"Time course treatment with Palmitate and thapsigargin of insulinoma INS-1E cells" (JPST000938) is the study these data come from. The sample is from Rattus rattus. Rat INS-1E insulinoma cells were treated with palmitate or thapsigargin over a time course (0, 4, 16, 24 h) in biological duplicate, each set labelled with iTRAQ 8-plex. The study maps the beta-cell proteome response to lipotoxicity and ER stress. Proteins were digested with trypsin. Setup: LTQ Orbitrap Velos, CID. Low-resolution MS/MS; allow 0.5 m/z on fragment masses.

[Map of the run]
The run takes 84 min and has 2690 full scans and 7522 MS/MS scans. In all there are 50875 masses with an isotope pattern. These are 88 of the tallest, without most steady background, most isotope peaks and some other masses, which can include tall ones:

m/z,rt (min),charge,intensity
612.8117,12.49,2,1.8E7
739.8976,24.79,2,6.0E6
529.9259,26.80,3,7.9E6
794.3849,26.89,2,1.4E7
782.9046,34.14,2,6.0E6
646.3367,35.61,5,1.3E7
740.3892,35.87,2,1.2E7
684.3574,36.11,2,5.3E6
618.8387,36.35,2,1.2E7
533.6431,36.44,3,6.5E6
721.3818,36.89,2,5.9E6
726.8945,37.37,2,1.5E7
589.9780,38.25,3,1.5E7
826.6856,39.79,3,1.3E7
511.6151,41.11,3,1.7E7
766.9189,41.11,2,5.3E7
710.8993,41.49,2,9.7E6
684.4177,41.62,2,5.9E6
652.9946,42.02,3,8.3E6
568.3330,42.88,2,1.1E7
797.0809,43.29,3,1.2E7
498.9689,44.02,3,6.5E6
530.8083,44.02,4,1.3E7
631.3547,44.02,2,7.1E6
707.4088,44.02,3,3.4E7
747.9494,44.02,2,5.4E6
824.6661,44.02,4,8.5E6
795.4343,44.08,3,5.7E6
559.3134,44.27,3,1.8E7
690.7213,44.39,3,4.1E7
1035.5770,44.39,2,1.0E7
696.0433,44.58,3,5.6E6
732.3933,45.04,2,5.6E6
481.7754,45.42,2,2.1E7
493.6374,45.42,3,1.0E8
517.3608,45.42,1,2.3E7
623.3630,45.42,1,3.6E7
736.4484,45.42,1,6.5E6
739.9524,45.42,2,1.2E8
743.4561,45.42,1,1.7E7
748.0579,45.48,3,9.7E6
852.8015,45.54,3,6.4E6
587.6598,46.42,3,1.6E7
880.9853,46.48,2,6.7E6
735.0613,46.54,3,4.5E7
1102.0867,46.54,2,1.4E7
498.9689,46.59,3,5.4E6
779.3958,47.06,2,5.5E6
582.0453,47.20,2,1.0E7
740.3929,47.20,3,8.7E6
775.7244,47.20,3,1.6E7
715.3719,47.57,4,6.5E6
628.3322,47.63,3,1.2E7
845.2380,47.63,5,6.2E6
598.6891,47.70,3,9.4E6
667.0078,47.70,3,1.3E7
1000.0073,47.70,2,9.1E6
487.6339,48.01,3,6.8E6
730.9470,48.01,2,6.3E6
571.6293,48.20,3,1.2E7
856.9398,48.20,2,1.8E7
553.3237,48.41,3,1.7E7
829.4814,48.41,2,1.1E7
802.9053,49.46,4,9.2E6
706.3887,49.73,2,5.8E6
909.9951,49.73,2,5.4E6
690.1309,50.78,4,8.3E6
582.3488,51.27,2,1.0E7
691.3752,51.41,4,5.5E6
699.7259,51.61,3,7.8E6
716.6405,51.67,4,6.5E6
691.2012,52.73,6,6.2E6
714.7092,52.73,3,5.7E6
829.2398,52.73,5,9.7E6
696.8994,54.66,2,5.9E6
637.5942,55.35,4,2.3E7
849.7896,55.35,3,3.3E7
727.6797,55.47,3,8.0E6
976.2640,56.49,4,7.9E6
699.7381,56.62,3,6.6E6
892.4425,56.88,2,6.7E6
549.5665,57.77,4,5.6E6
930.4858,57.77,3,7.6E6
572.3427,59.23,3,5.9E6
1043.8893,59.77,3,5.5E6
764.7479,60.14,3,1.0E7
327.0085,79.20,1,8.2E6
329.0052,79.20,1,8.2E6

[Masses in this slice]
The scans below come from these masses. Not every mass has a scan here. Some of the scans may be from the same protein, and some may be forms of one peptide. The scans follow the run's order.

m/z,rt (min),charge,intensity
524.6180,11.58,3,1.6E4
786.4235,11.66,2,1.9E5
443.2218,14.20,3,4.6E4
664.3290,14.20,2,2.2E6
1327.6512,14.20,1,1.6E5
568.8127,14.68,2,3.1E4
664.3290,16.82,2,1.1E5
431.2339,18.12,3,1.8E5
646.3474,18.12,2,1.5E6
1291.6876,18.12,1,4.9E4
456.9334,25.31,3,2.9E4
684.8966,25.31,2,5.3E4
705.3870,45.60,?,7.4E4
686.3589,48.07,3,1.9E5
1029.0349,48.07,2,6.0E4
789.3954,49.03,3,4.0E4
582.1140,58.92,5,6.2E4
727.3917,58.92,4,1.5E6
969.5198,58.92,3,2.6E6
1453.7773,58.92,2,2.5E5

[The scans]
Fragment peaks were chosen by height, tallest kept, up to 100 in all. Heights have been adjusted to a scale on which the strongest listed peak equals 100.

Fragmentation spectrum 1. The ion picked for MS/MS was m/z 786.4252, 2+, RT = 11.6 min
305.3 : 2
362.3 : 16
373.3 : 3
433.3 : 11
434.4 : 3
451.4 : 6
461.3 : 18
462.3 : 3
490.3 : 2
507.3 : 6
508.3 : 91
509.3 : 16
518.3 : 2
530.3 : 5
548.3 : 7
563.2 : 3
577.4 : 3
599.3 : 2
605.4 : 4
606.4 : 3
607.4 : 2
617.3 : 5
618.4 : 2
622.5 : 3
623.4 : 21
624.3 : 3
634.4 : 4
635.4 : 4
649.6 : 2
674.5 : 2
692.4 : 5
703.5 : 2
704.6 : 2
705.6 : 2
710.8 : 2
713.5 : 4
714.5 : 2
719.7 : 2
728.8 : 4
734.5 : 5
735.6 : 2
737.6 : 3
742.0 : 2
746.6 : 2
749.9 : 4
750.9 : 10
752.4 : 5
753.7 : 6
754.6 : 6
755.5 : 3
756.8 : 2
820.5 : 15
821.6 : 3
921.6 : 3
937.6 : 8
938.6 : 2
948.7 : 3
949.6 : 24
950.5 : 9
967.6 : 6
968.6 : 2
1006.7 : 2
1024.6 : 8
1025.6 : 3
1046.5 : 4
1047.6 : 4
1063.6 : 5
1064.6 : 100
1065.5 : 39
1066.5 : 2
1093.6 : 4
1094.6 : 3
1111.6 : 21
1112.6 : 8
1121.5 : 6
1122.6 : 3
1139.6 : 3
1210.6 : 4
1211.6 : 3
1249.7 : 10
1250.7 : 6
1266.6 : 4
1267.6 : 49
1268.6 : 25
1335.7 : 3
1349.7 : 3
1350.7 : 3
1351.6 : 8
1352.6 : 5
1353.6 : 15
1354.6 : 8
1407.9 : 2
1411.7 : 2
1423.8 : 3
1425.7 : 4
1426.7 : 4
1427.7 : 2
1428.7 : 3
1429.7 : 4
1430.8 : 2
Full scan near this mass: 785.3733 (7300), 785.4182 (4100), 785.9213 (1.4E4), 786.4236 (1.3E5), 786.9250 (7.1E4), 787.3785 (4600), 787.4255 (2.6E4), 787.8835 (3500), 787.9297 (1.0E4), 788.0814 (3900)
Hits:
1. (+304.21)-GVSSGQEN(+0.98)GK(+304.21), probability 0.99
Protein: Cell adhesion molecule 4 (Cadm4, Q1WIM1, Rattus norvegicus)
Annotation:
451.4 → y1
508.3 → y2
623.4 → y3
752.4 → y4
937.6 → y6
1024.6 → y7
1111.6 → y8
1210.6 → y9
362.3 → b1
461.3 → b2
548.3 → b3
635.4 → b4
692.4 → b5
820.5 → b6
949.6 → b7
1064.6 → b8
1121.5 → b9
490.3 → y2-H2O
605.4 → y3-H2O
734.5 → y4-H2O
530.3 → b3-H2O
617.3 → b4-H2O
674.5 → b5-H2O
1046.5 → b8-H2O
433.3 → a2 or y1-H2O
462.3 → b2 13C
509.3 → y2 13C
618.4 → b4-H2O 13C
624.3 → y3 13C
735.6 → y4-H2O 13C
821.6 → b6 13C
938.6 → y6 13C
950.5 → b7 13C
1025.6 → y7 13C
1065.5 → b8 13C
1112.6 → y8 13C
1122.6 → b9 13C
1211.6 → y9 13C

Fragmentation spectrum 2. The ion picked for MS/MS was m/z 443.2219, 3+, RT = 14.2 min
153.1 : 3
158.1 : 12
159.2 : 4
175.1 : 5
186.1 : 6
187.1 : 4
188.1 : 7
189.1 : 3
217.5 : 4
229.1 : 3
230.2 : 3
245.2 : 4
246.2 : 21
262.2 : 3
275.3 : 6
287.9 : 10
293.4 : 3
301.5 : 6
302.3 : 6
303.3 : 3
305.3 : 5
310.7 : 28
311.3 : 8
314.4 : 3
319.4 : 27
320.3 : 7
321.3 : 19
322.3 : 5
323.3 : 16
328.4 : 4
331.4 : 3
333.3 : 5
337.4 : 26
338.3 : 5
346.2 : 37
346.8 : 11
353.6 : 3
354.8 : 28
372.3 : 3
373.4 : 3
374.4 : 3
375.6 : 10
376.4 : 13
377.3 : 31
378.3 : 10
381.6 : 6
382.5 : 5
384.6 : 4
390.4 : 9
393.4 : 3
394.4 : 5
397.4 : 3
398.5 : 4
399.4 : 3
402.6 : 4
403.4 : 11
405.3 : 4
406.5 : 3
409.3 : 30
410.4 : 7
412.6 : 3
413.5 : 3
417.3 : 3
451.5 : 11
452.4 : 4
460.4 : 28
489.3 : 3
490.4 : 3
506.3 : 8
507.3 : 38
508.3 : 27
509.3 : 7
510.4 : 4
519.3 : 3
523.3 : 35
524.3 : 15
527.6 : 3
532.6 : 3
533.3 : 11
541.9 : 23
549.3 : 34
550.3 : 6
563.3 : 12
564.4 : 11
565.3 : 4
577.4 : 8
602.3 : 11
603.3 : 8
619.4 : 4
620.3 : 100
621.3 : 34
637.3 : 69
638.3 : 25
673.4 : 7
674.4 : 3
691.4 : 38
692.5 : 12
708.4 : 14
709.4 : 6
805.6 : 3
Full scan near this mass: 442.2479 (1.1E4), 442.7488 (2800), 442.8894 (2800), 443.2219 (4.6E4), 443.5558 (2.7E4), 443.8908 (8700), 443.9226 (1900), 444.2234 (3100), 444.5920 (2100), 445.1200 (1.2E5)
Hits:
1. (+304.21)-EDAANNYAR, probability 0.99
Protein: Tubulin alpha-1A chain (Tuba1a, P68370, Rattus norvegicus) (or a close relative)
Annotation:
175.1 → y1
246.2 → y2
409.3 → y3
523.3 → y4
637.3 → y5
319.4 → y5²⁺
708.4 → y6
354.8 → y6²⁺
390.4 → y7²⁺
549.3 → b2
620.3 → b3
691.4 → b4
346.2 → b4²⁺
403.4 → b5²⁺
460.4 → b6²⁺
541.9 → b7²⁺
158.1 → y1-NH3
602.3 → b3-H2O
337.4 → b4-H2O²⁺
410.4 → y3 13C
524.3 → y4 13C
550.3 → b2 13C
621.3 → b3 13C
638.3 → y5 13C
692.5 → b4 13C
709.4 → y6 13C

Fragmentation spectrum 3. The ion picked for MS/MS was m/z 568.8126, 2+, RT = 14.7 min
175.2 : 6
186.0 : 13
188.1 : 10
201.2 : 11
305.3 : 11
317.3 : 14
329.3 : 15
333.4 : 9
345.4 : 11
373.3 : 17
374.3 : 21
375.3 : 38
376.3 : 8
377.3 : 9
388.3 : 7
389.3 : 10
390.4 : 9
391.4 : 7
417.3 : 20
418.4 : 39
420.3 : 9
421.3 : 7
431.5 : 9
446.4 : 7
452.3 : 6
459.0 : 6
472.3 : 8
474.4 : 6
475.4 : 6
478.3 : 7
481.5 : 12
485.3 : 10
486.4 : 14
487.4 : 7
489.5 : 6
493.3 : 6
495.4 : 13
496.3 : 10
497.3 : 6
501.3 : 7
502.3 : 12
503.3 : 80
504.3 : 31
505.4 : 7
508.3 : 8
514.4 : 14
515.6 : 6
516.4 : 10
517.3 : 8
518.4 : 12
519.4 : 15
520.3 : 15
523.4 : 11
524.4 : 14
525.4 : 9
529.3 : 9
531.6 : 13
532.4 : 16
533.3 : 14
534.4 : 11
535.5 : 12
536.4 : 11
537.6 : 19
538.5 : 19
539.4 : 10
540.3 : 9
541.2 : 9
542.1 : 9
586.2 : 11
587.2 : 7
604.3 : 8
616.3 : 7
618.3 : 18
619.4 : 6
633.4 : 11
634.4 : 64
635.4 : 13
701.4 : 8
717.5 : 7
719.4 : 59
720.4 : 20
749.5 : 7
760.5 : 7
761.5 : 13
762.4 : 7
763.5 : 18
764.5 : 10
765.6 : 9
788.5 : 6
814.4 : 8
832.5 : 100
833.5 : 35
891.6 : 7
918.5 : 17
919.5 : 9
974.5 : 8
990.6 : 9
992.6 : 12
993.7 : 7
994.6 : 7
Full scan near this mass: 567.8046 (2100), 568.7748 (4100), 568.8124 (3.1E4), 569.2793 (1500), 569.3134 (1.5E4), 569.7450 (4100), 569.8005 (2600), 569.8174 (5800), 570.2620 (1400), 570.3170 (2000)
Hits:
1. (+304.21)-LTDEQAR, probability 0.99
Protein: Disks large homolog 1 (Dlg1, Q62696, Rattus norvegicus)
Annotation:
175.2 → y1
374.3 → y3
503.3 → y4
618.3 → y5
719.4 → y6
418.4 → b1
519.4 → b2
634.4 → b3
763.5 → b4
891.6 → b5
485.3 → y4-H2O
701.4 → y6-H2O
501.3 → b2-H2O
504.3 → y4 13C
619.4 → y5 13C
635.4 → b3 13C
720.4 → y6 13C
764.5 → b4 13C

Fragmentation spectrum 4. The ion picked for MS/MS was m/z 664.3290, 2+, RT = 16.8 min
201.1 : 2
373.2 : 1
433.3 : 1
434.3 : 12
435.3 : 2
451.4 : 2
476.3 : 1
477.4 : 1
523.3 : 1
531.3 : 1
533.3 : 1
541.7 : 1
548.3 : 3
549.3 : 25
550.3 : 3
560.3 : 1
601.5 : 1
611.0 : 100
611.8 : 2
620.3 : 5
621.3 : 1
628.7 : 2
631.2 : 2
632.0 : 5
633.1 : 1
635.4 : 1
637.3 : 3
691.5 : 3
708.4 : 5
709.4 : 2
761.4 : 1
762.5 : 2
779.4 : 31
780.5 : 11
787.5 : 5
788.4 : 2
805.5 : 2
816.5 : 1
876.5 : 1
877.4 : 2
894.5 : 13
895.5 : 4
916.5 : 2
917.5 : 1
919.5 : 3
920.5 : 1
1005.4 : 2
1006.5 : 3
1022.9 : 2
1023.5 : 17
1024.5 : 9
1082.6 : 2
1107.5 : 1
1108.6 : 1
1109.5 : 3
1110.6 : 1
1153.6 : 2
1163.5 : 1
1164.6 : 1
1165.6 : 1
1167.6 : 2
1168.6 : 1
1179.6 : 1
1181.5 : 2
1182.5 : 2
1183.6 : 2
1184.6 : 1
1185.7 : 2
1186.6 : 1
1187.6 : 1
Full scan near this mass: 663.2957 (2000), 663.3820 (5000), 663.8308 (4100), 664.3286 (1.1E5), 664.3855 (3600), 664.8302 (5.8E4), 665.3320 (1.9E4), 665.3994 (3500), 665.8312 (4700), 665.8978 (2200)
Same neutral mass as scan 2, at another charge, but 3 min later. Recurring here: scan 2's b2, b4, y5 and y6.
Hits:
1. (+304.21)-EDAANNYAR, probability 0.99
Protein: Tubulin alpha-1A chain (Tuba1a, P68370, Rattus norvegicus) (or a close relative)
Annotation:
637.3 → y5
708.4 → y6
779.4 → y7
894.5 → y8
434.3 → b1
549.3 → b2
691.5 → b4
805.5 → b5
919.5 → b6
762.5 → y7-NH3
787.5 → b5-H2O
435.3 → b1 13C
550.3 → b2 13C
709.4 → y6 13C
780.5 → y7 13C
895.5 → y8 13C
920.5 → b6 13C

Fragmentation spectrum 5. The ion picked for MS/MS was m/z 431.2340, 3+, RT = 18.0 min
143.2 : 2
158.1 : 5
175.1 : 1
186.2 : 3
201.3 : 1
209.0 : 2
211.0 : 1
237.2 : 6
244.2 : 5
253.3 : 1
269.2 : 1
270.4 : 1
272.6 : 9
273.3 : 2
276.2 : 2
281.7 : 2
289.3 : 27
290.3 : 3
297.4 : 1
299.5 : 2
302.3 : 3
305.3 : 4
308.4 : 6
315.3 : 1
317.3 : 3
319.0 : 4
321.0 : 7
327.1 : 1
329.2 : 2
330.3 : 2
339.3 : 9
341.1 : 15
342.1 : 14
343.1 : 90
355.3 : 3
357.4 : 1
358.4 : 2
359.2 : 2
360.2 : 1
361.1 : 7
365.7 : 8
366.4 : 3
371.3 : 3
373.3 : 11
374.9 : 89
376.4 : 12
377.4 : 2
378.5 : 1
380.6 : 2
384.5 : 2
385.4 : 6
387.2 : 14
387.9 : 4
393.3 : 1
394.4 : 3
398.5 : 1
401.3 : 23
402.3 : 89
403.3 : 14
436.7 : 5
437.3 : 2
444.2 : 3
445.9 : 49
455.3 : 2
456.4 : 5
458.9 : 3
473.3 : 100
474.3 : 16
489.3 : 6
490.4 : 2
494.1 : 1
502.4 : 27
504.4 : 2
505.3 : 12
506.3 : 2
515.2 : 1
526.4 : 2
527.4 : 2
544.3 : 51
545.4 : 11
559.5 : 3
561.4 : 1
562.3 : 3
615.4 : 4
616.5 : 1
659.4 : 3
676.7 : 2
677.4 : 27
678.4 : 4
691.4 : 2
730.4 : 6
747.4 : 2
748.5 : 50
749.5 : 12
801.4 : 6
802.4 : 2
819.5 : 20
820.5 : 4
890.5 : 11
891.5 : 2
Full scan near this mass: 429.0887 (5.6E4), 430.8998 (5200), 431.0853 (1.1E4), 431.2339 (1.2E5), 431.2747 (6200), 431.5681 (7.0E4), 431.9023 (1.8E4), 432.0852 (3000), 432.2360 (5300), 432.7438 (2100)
Hits:
1. (+304.21)-AEGDAAALNR, probability 0.99
Protein: Tropomyosin alpha-4 chain (Tpm4, P09495, Rattus norvegicus)
Annotation:
289.3 → y2
402.3 → y3
473.3 → y4
237.2 → y4²⁺
544.3 → y5
272.6 → y5²⁺
615.4 → y6
308.4 → y6²⁺
394.4 → y8²⁺
458.9 → y9²⁺
376.4 → b1
505.3 → b2
562.3 → b3
677.4 → b4
339.3 → b4²⁺
748.5 → b5
374.9 → b5²⁺
819.5 → b6
890.5 → b7
445.9 → b7²⁺
502.4 → b8²⁺
559.5 → b9²⁺
158.1 → y1-NH3
455.3 → y4-H2O
456.4 → y4-NH3
527.4 → y5-NH3
659.4 → b4-H2O
801.4 → b6-H2O
401.3 → b6-H2O²⁺
365.7 → y7²⁺ or b5-H2O²⁺
377.4 → b1 13C
403.3 → y3 13C
474.3 → y4 13C
506.3 → b2 13C
545.4 → y5 13C
616.5 → y6 13C
678.4 → b4 13C
749.5 → b5 13C
802.4 → b6-H2O 13C
820.5 → b6 13C
891.5 → b7 13C

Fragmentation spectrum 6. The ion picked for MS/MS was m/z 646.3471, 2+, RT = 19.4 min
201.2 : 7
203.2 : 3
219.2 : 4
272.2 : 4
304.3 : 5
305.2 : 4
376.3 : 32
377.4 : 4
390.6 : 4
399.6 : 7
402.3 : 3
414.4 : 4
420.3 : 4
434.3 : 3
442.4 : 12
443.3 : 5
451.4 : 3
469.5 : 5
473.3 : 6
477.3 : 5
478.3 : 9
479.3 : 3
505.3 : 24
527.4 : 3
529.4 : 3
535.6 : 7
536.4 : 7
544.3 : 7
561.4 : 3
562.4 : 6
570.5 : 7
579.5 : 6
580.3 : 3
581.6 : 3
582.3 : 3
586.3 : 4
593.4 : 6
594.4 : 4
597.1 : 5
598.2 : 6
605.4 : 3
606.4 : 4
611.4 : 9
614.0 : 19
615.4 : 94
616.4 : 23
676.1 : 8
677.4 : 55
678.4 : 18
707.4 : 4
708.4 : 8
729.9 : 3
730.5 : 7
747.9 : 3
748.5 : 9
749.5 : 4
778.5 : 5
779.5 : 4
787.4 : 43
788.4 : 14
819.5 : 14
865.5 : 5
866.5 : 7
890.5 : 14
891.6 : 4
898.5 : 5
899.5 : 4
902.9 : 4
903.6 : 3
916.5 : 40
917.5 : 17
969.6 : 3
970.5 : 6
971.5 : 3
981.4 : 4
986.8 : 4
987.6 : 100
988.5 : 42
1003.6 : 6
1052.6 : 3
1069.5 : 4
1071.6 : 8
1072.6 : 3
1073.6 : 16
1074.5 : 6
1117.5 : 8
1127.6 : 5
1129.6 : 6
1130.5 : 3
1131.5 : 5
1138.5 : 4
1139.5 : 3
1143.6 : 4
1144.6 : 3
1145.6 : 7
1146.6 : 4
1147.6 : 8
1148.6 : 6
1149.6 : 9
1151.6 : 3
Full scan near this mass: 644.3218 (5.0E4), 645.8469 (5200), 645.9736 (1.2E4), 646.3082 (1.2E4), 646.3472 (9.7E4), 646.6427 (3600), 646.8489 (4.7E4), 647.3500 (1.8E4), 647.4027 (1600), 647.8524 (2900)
Same neutral mass as scan 5, at another charge. The peaks in common include that scan's b3, b4, b5, b6, b7, y3, y4 and y6.
Hits:
1. (+304.21)-AEGDAAALNR, probability 0.99
Protein: Tropomyosin alpha-4 chain (Tpm4, P09495, Rattus norvegicus)
Annotation:
402.3 → y3
473.3 → y4
615.4 → y6
787.4 → y8
916.5 → y9
376.3 → b1
505.3 → b2
562.4 → b3
677.4 → b4
748.5 → b5
819.5 → b6
890.5 → b7
1003.6 → b8
1117.5 → b9
272.2 → y2-NH3
527.4 → y5-NH3
898.5 → y9-H2O
477.3 → a2
377.4 → b1 13C
616.4 → y6 13C
678.4 → b4 13C
749.5 → b5 13C
788.4 → y8 13C
891.6 → b7 13C
917.5 → y9 13C

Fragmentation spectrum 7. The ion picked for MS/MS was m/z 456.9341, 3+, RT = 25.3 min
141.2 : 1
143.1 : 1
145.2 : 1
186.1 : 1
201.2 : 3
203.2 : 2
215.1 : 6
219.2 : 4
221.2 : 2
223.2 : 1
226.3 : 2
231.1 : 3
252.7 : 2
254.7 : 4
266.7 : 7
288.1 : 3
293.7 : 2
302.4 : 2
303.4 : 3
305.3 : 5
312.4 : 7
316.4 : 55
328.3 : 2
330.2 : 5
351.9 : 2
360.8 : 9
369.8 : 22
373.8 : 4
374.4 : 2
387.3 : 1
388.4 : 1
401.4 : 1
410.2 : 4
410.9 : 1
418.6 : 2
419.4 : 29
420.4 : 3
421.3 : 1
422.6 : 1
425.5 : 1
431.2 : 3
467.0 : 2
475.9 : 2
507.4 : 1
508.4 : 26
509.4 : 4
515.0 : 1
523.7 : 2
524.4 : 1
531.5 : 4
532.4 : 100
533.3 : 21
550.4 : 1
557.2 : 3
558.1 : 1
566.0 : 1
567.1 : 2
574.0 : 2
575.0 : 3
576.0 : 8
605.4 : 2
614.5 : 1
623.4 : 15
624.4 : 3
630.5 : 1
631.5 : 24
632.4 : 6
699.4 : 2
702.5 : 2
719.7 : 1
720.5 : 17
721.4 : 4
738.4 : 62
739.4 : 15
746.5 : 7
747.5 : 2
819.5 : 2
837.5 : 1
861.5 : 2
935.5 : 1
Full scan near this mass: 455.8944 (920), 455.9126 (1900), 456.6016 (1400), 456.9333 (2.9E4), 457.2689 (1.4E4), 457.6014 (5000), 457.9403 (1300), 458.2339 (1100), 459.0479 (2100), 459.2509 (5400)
Hits:
1. (+304.21)-NIVDDGK(+304.21), probability 0.99
Protein: tRNA (adenine(58)-N(1))-methyltransferase non-catalytic subunit TRM6 (Trmt6, A6HQH3, Rattus norvegicus)
Annotation:
508.4 → y2
254.7 → y2²⁺
623.4 → y3
312.4 → y3²⁺
738.4 → y4
369.8 → y4²⁺
532.4 → b2
631.5 → b3
316.4 → b3²⁺
746.5 → b4
373.8 → b4²⁺
431.2 → b5²⁺
720.5 → y4-H2O
360.8 → y4-H2O²⁺
410.2 → y5-H2O²⁺
419.4 → y5²⁺ or b1
509.4 → y2 13C
533.3 → b2 13C
624.4 → y3 13C
632.4 → b3 13C
739.4 → y4 13C
747.5 → b4 13C

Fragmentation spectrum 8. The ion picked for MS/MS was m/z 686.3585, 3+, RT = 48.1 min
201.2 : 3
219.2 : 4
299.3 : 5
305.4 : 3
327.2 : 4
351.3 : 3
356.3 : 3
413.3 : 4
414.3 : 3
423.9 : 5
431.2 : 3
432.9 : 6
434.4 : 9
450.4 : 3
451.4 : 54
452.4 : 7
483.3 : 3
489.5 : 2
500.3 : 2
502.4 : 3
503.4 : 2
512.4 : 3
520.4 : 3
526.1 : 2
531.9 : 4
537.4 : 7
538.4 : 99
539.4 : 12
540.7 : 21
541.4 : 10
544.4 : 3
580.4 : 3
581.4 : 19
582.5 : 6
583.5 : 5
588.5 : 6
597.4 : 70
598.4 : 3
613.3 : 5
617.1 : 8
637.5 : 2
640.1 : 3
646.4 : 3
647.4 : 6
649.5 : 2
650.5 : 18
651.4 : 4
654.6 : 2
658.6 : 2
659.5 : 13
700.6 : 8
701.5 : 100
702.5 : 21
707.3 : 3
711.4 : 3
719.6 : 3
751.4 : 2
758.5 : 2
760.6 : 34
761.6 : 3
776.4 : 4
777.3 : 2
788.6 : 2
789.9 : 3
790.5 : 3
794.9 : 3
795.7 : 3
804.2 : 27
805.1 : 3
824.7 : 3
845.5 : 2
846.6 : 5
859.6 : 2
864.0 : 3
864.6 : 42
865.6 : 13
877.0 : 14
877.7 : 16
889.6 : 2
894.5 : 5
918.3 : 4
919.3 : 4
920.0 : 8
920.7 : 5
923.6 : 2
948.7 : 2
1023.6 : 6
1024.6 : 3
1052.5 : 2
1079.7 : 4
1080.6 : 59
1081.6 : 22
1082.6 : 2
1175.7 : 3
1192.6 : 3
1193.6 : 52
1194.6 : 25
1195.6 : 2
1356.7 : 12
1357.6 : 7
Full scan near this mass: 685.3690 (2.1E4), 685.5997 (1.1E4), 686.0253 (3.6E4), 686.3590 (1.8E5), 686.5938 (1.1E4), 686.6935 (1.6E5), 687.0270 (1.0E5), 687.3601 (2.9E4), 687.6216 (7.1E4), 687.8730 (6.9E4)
Hits:
1. (+304.21)-EFSPEEGLYYSK(+304.21), probability 0.99
Protein: Similar to erythroid differentiation-related factor 1 (Predicted), isoform CRA_a (Edrf1, A6HX20, Rattus norvegicus)
Annotation:
451.4 → y1
538.4 → y2
701.5 → y3
864.6 → y4
434.4 → b1
581.4 → b2
894.5 → b5
1023.6 → b6
1080.6 → b7
540.7 → b7²⁺
1193.6 → b8
597.4 → b8²⁺
1356.7 → b9
760.6 → b10²⁺
804.2 → b11²⁺
520.4 → y2-H2O
650.5 → b3-H2O
1175.7 → b8-H2O
452.4 → y1 13C
539.4 → y2 13C
651.4 → b3-H2O 13C
702.5 → y3 13C
865.6 → y4 13C
1024.6 → b6 13C
1081.6 → b7 13C
1194.6 → b8 13C
1357.6 → b9 13C

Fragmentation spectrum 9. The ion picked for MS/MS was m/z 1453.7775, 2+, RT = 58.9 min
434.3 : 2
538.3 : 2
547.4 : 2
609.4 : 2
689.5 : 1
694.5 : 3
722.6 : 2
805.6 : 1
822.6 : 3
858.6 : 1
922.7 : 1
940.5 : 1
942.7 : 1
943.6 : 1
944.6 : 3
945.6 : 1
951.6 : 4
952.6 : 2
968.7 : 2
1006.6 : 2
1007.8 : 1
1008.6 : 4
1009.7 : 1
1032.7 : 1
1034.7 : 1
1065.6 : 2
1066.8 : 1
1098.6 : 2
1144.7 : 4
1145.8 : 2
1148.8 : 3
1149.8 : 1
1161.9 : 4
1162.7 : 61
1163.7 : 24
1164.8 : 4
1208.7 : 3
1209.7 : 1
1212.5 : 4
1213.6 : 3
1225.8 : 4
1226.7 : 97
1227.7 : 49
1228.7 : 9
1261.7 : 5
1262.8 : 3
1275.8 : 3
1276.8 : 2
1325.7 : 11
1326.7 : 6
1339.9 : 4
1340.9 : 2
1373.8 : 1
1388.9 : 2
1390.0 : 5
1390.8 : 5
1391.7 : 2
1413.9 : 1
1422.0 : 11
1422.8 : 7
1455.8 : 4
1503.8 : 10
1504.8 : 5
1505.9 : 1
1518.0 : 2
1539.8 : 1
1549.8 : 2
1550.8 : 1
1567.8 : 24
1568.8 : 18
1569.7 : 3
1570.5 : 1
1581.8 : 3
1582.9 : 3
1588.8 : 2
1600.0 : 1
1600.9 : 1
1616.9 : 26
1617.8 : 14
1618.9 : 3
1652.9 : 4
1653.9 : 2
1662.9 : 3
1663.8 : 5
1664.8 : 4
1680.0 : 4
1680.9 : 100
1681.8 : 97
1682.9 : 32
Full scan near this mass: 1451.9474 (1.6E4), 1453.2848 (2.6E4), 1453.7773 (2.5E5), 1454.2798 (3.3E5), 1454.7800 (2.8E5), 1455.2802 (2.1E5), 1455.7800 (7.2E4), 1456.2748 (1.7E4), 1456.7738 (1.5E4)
Hits:
1. (+304.21)-ELFQEM(+15.99)NIELIPPYM(+15.99)IASK(+304.21), probability 0.99
Protein: Actin-like protein 6A (Actl6a, Q4KM87, Rattus norvegicus)
Annotation:
538.3 → y2
609.4 → y3
1226.7 → y8
1339.9 → y9
1581.8 → y11
547.4 → b2
694.5 → b3
822.6 → b4
951.6 → b5
1098.6 → b6
1212.5 → b7
1325.7 → b8
1567.8 → b10
1680.9 → b11
1208.7 → y8-H2O
1662.9 → b11-H2O
1663.8 → b11-NH3
1652.9 → a11
952.6 → b5 13C
1213.6 → b7 13C
1227.7 → y8 13C
1326.7 → b8 13C
1340.9 → y9 13C
1568.8 → b10 13C
1582.9 → y11 13C
1664.8 → b11-NH3 13C
1681.8 → b11 13C

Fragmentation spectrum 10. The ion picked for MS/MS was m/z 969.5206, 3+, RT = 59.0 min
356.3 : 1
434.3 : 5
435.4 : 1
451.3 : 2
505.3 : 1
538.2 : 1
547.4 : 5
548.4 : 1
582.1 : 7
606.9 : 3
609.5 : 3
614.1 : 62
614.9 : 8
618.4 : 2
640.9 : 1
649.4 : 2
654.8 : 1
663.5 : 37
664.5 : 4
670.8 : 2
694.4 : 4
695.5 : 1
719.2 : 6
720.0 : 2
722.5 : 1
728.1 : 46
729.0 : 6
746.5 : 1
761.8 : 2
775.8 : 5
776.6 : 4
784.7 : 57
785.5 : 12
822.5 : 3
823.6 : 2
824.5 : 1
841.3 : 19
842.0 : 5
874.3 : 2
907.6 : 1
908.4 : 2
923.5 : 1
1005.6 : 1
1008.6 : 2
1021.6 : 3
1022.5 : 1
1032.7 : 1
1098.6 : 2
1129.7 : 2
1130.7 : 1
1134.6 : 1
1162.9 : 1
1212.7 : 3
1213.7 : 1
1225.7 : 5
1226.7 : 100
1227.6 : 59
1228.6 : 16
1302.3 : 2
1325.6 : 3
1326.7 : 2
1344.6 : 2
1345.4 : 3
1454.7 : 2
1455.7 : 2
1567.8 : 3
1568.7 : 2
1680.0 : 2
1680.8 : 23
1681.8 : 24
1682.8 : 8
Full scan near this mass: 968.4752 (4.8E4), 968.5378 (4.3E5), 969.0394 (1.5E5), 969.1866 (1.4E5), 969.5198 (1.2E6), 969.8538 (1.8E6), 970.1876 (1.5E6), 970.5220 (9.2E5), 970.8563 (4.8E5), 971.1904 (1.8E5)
The same neutral mass as scan 9, in a different charge state and at about the same time. Shared peaks include scan 9's b4, b6, b7, b8, b10, b11, y3 and y8.
Hits:
1. (+304.21)-ELFQEM(+15.99)NIELIPPYM(+15.99)IASK(+304.21), probability 0.99
Protein: Actin-like protein 6A (Actl6a, Q4KM87, Rattus norvegicus)
Annotation:
451.3 → y1
609.5 → y3
1129.7 → y7
1226.7 → y8
614.1 → y8²⁺
434.3 → b1
547.4 → b2
694.4 → b3
822.5 → b4
1098.6 → b6
1212.7 → b7
1325.6 → b8
663.5 → b8²⁺
1454.7 → b9
728.1 → b9²⁺
1567.8 → b10
784.7 → b10²⁺
1680.8 → b11
841.3 → b11²⁺
435.4 → b1 13C
548.4 → b2 13C
695.5 → b3 13C
1130.7 → y7 13C
1213.7 → b7 13C
1227.6 → y8 13C
1326.7 → b8 13C
1455.7 → b9 13C
1568.7 → b10 13C
1681.8 → b11 13C

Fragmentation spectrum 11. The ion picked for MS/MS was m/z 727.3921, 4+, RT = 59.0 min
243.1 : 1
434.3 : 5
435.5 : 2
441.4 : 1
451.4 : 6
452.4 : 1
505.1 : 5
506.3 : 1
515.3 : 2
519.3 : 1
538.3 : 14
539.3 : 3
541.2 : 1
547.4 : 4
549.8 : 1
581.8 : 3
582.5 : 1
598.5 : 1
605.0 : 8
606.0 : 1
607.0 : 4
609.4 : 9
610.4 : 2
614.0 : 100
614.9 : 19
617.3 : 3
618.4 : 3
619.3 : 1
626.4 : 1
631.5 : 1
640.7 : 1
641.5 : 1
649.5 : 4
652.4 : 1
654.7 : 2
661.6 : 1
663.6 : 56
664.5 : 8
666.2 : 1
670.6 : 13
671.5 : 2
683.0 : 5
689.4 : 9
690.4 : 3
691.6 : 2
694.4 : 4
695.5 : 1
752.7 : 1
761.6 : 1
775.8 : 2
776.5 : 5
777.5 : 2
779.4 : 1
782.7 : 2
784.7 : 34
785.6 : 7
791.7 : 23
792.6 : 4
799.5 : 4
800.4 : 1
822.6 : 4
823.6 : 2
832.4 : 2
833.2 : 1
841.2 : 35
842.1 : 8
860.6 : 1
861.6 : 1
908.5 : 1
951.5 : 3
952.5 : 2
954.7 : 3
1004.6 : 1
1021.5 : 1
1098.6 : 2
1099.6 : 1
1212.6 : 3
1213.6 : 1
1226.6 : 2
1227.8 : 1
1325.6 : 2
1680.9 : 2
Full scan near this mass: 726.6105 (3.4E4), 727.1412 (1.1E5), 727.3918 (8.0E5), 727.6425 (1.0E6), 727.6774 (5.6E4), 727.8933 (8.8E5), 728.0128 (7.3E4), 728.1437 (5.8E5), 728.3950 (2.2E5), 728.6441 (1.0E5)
Same neutral mass as scan 10, at another charge and at about the same time. The peaks in common include scan 10's b8²⁺, b10²⁺, b11, b11²⁺, y1, y3, y8 and y8²⁺.
Hits:
1. (+304.21)-ELFQEM(+15.99)NIELIPPYM(+15.99)IASK(+304.21), probability 0.99
Protein: Actin-like protein 6A (Actl6a, Q4KM87, Rattus norvegicus)
Annotation:
451.4 → y1
538.3 → y2
609.4 → y3
1226.6 → y8
614.0 → y8²⁺
670.6 → y9²⁺
791.7 → y11²⁺
547.4 → b2
694.4 → b3
822.6 → b4
951.5 → b5
1212.6 → b7
663.6 → b8²⁺
784.7 → b10²⁺
1680.9 → b11
841.2 → b11²⁺
452.4 → y1 13C
539.3 → y2 13C
610.4 → y3 13C
695.5 → b3 13C
823.6 → b4 13C
952.5 → b5 13C
1213.6 → b7 13C
1227.8 → y8 13C

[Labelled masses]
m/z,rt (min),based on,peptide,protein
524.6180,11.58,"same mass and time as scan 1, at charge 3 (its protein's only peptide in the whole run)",(+304.21)-GVSSGQEN(+0.98)GK(+304.21),Cadm4 (rests on one peptide)
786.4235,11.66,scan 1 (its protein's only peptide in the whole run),(+304.21)-GVSSGQEN(+0.98)GK(+304.21),Cadm4 (rests on one peptide)
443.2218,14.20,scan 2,(+304.21)-EDAANNYAR,Tuba1a (or a close relative)
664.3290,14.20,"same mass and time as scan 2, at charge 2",(+304.21)-EDAANNYAR,Tuba1a (or a close relative)
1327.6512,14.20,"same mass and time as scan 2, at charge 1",(+304.21)-EDAANNYAR,Tuba1a (or a close relative)
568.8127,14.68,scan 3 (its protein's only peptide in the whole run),(+304.21)-LTDEQAR,Dlg1 (rests on one peptide)
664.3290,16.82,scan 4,(+304.21)-EDAANNYAR,Tuba1a (or a close relative)
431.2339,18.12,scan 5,(+304.21)-AEGDAAALNR,Tpm4
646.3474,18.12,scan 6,(+304.21)-AEGDAAALNR,Tpm4
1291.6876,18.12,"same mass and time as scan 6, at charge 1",(+304.21)-AEGDAAALNR,Tpm4
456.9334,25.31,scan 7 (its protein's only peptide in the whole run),(+304.21)-NIVDDGK(+304.21),Trmt6 (rests on one peptide)
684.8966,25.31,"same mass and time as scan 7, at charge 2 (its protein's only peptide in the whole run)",(+304.21)-NIVDDGK(+304.21),Trmt6 (rests on one peptide)
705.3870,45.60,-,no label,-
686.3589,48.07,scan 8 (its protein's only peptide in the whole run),(+304.21)-EFSPEEGLYYSK(+304.21),Edrf1 (rests on one peptide)
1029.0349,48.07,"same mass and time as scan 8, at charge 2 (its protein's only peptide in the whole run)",(+304.21)-EFSPEEGLYYSK(+304.21),Edrf1 (rests on one peptide)
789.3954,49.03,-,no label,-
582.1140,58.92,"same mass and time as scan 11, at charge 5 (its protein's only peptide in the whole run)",(+304.21)-ELFQEM(+15.99)NIELIPPYM(+15.99)IASK(+304.21),Actl6a (rests on one peptide)
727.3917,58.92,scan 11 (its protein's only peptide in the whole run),(+304.21)-ELFQEM(+15.99)NIELIPPYM(+15.99)IASK(+304.21),Actl6a (rests on one peptide)
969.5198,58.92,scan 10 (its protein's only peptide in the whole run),(+304.21)-ELFQEM(+15.99)NIELIPPYM(+15.99)IASK(+304.21),Actl6a (rests on one peptide)
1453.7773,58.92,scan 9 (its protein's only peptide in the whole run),(+304.21)-ELFQEM(+15.99)NIELIPPYM(+15.99)IASK(+304.21),Actl6a (rests on one peptide)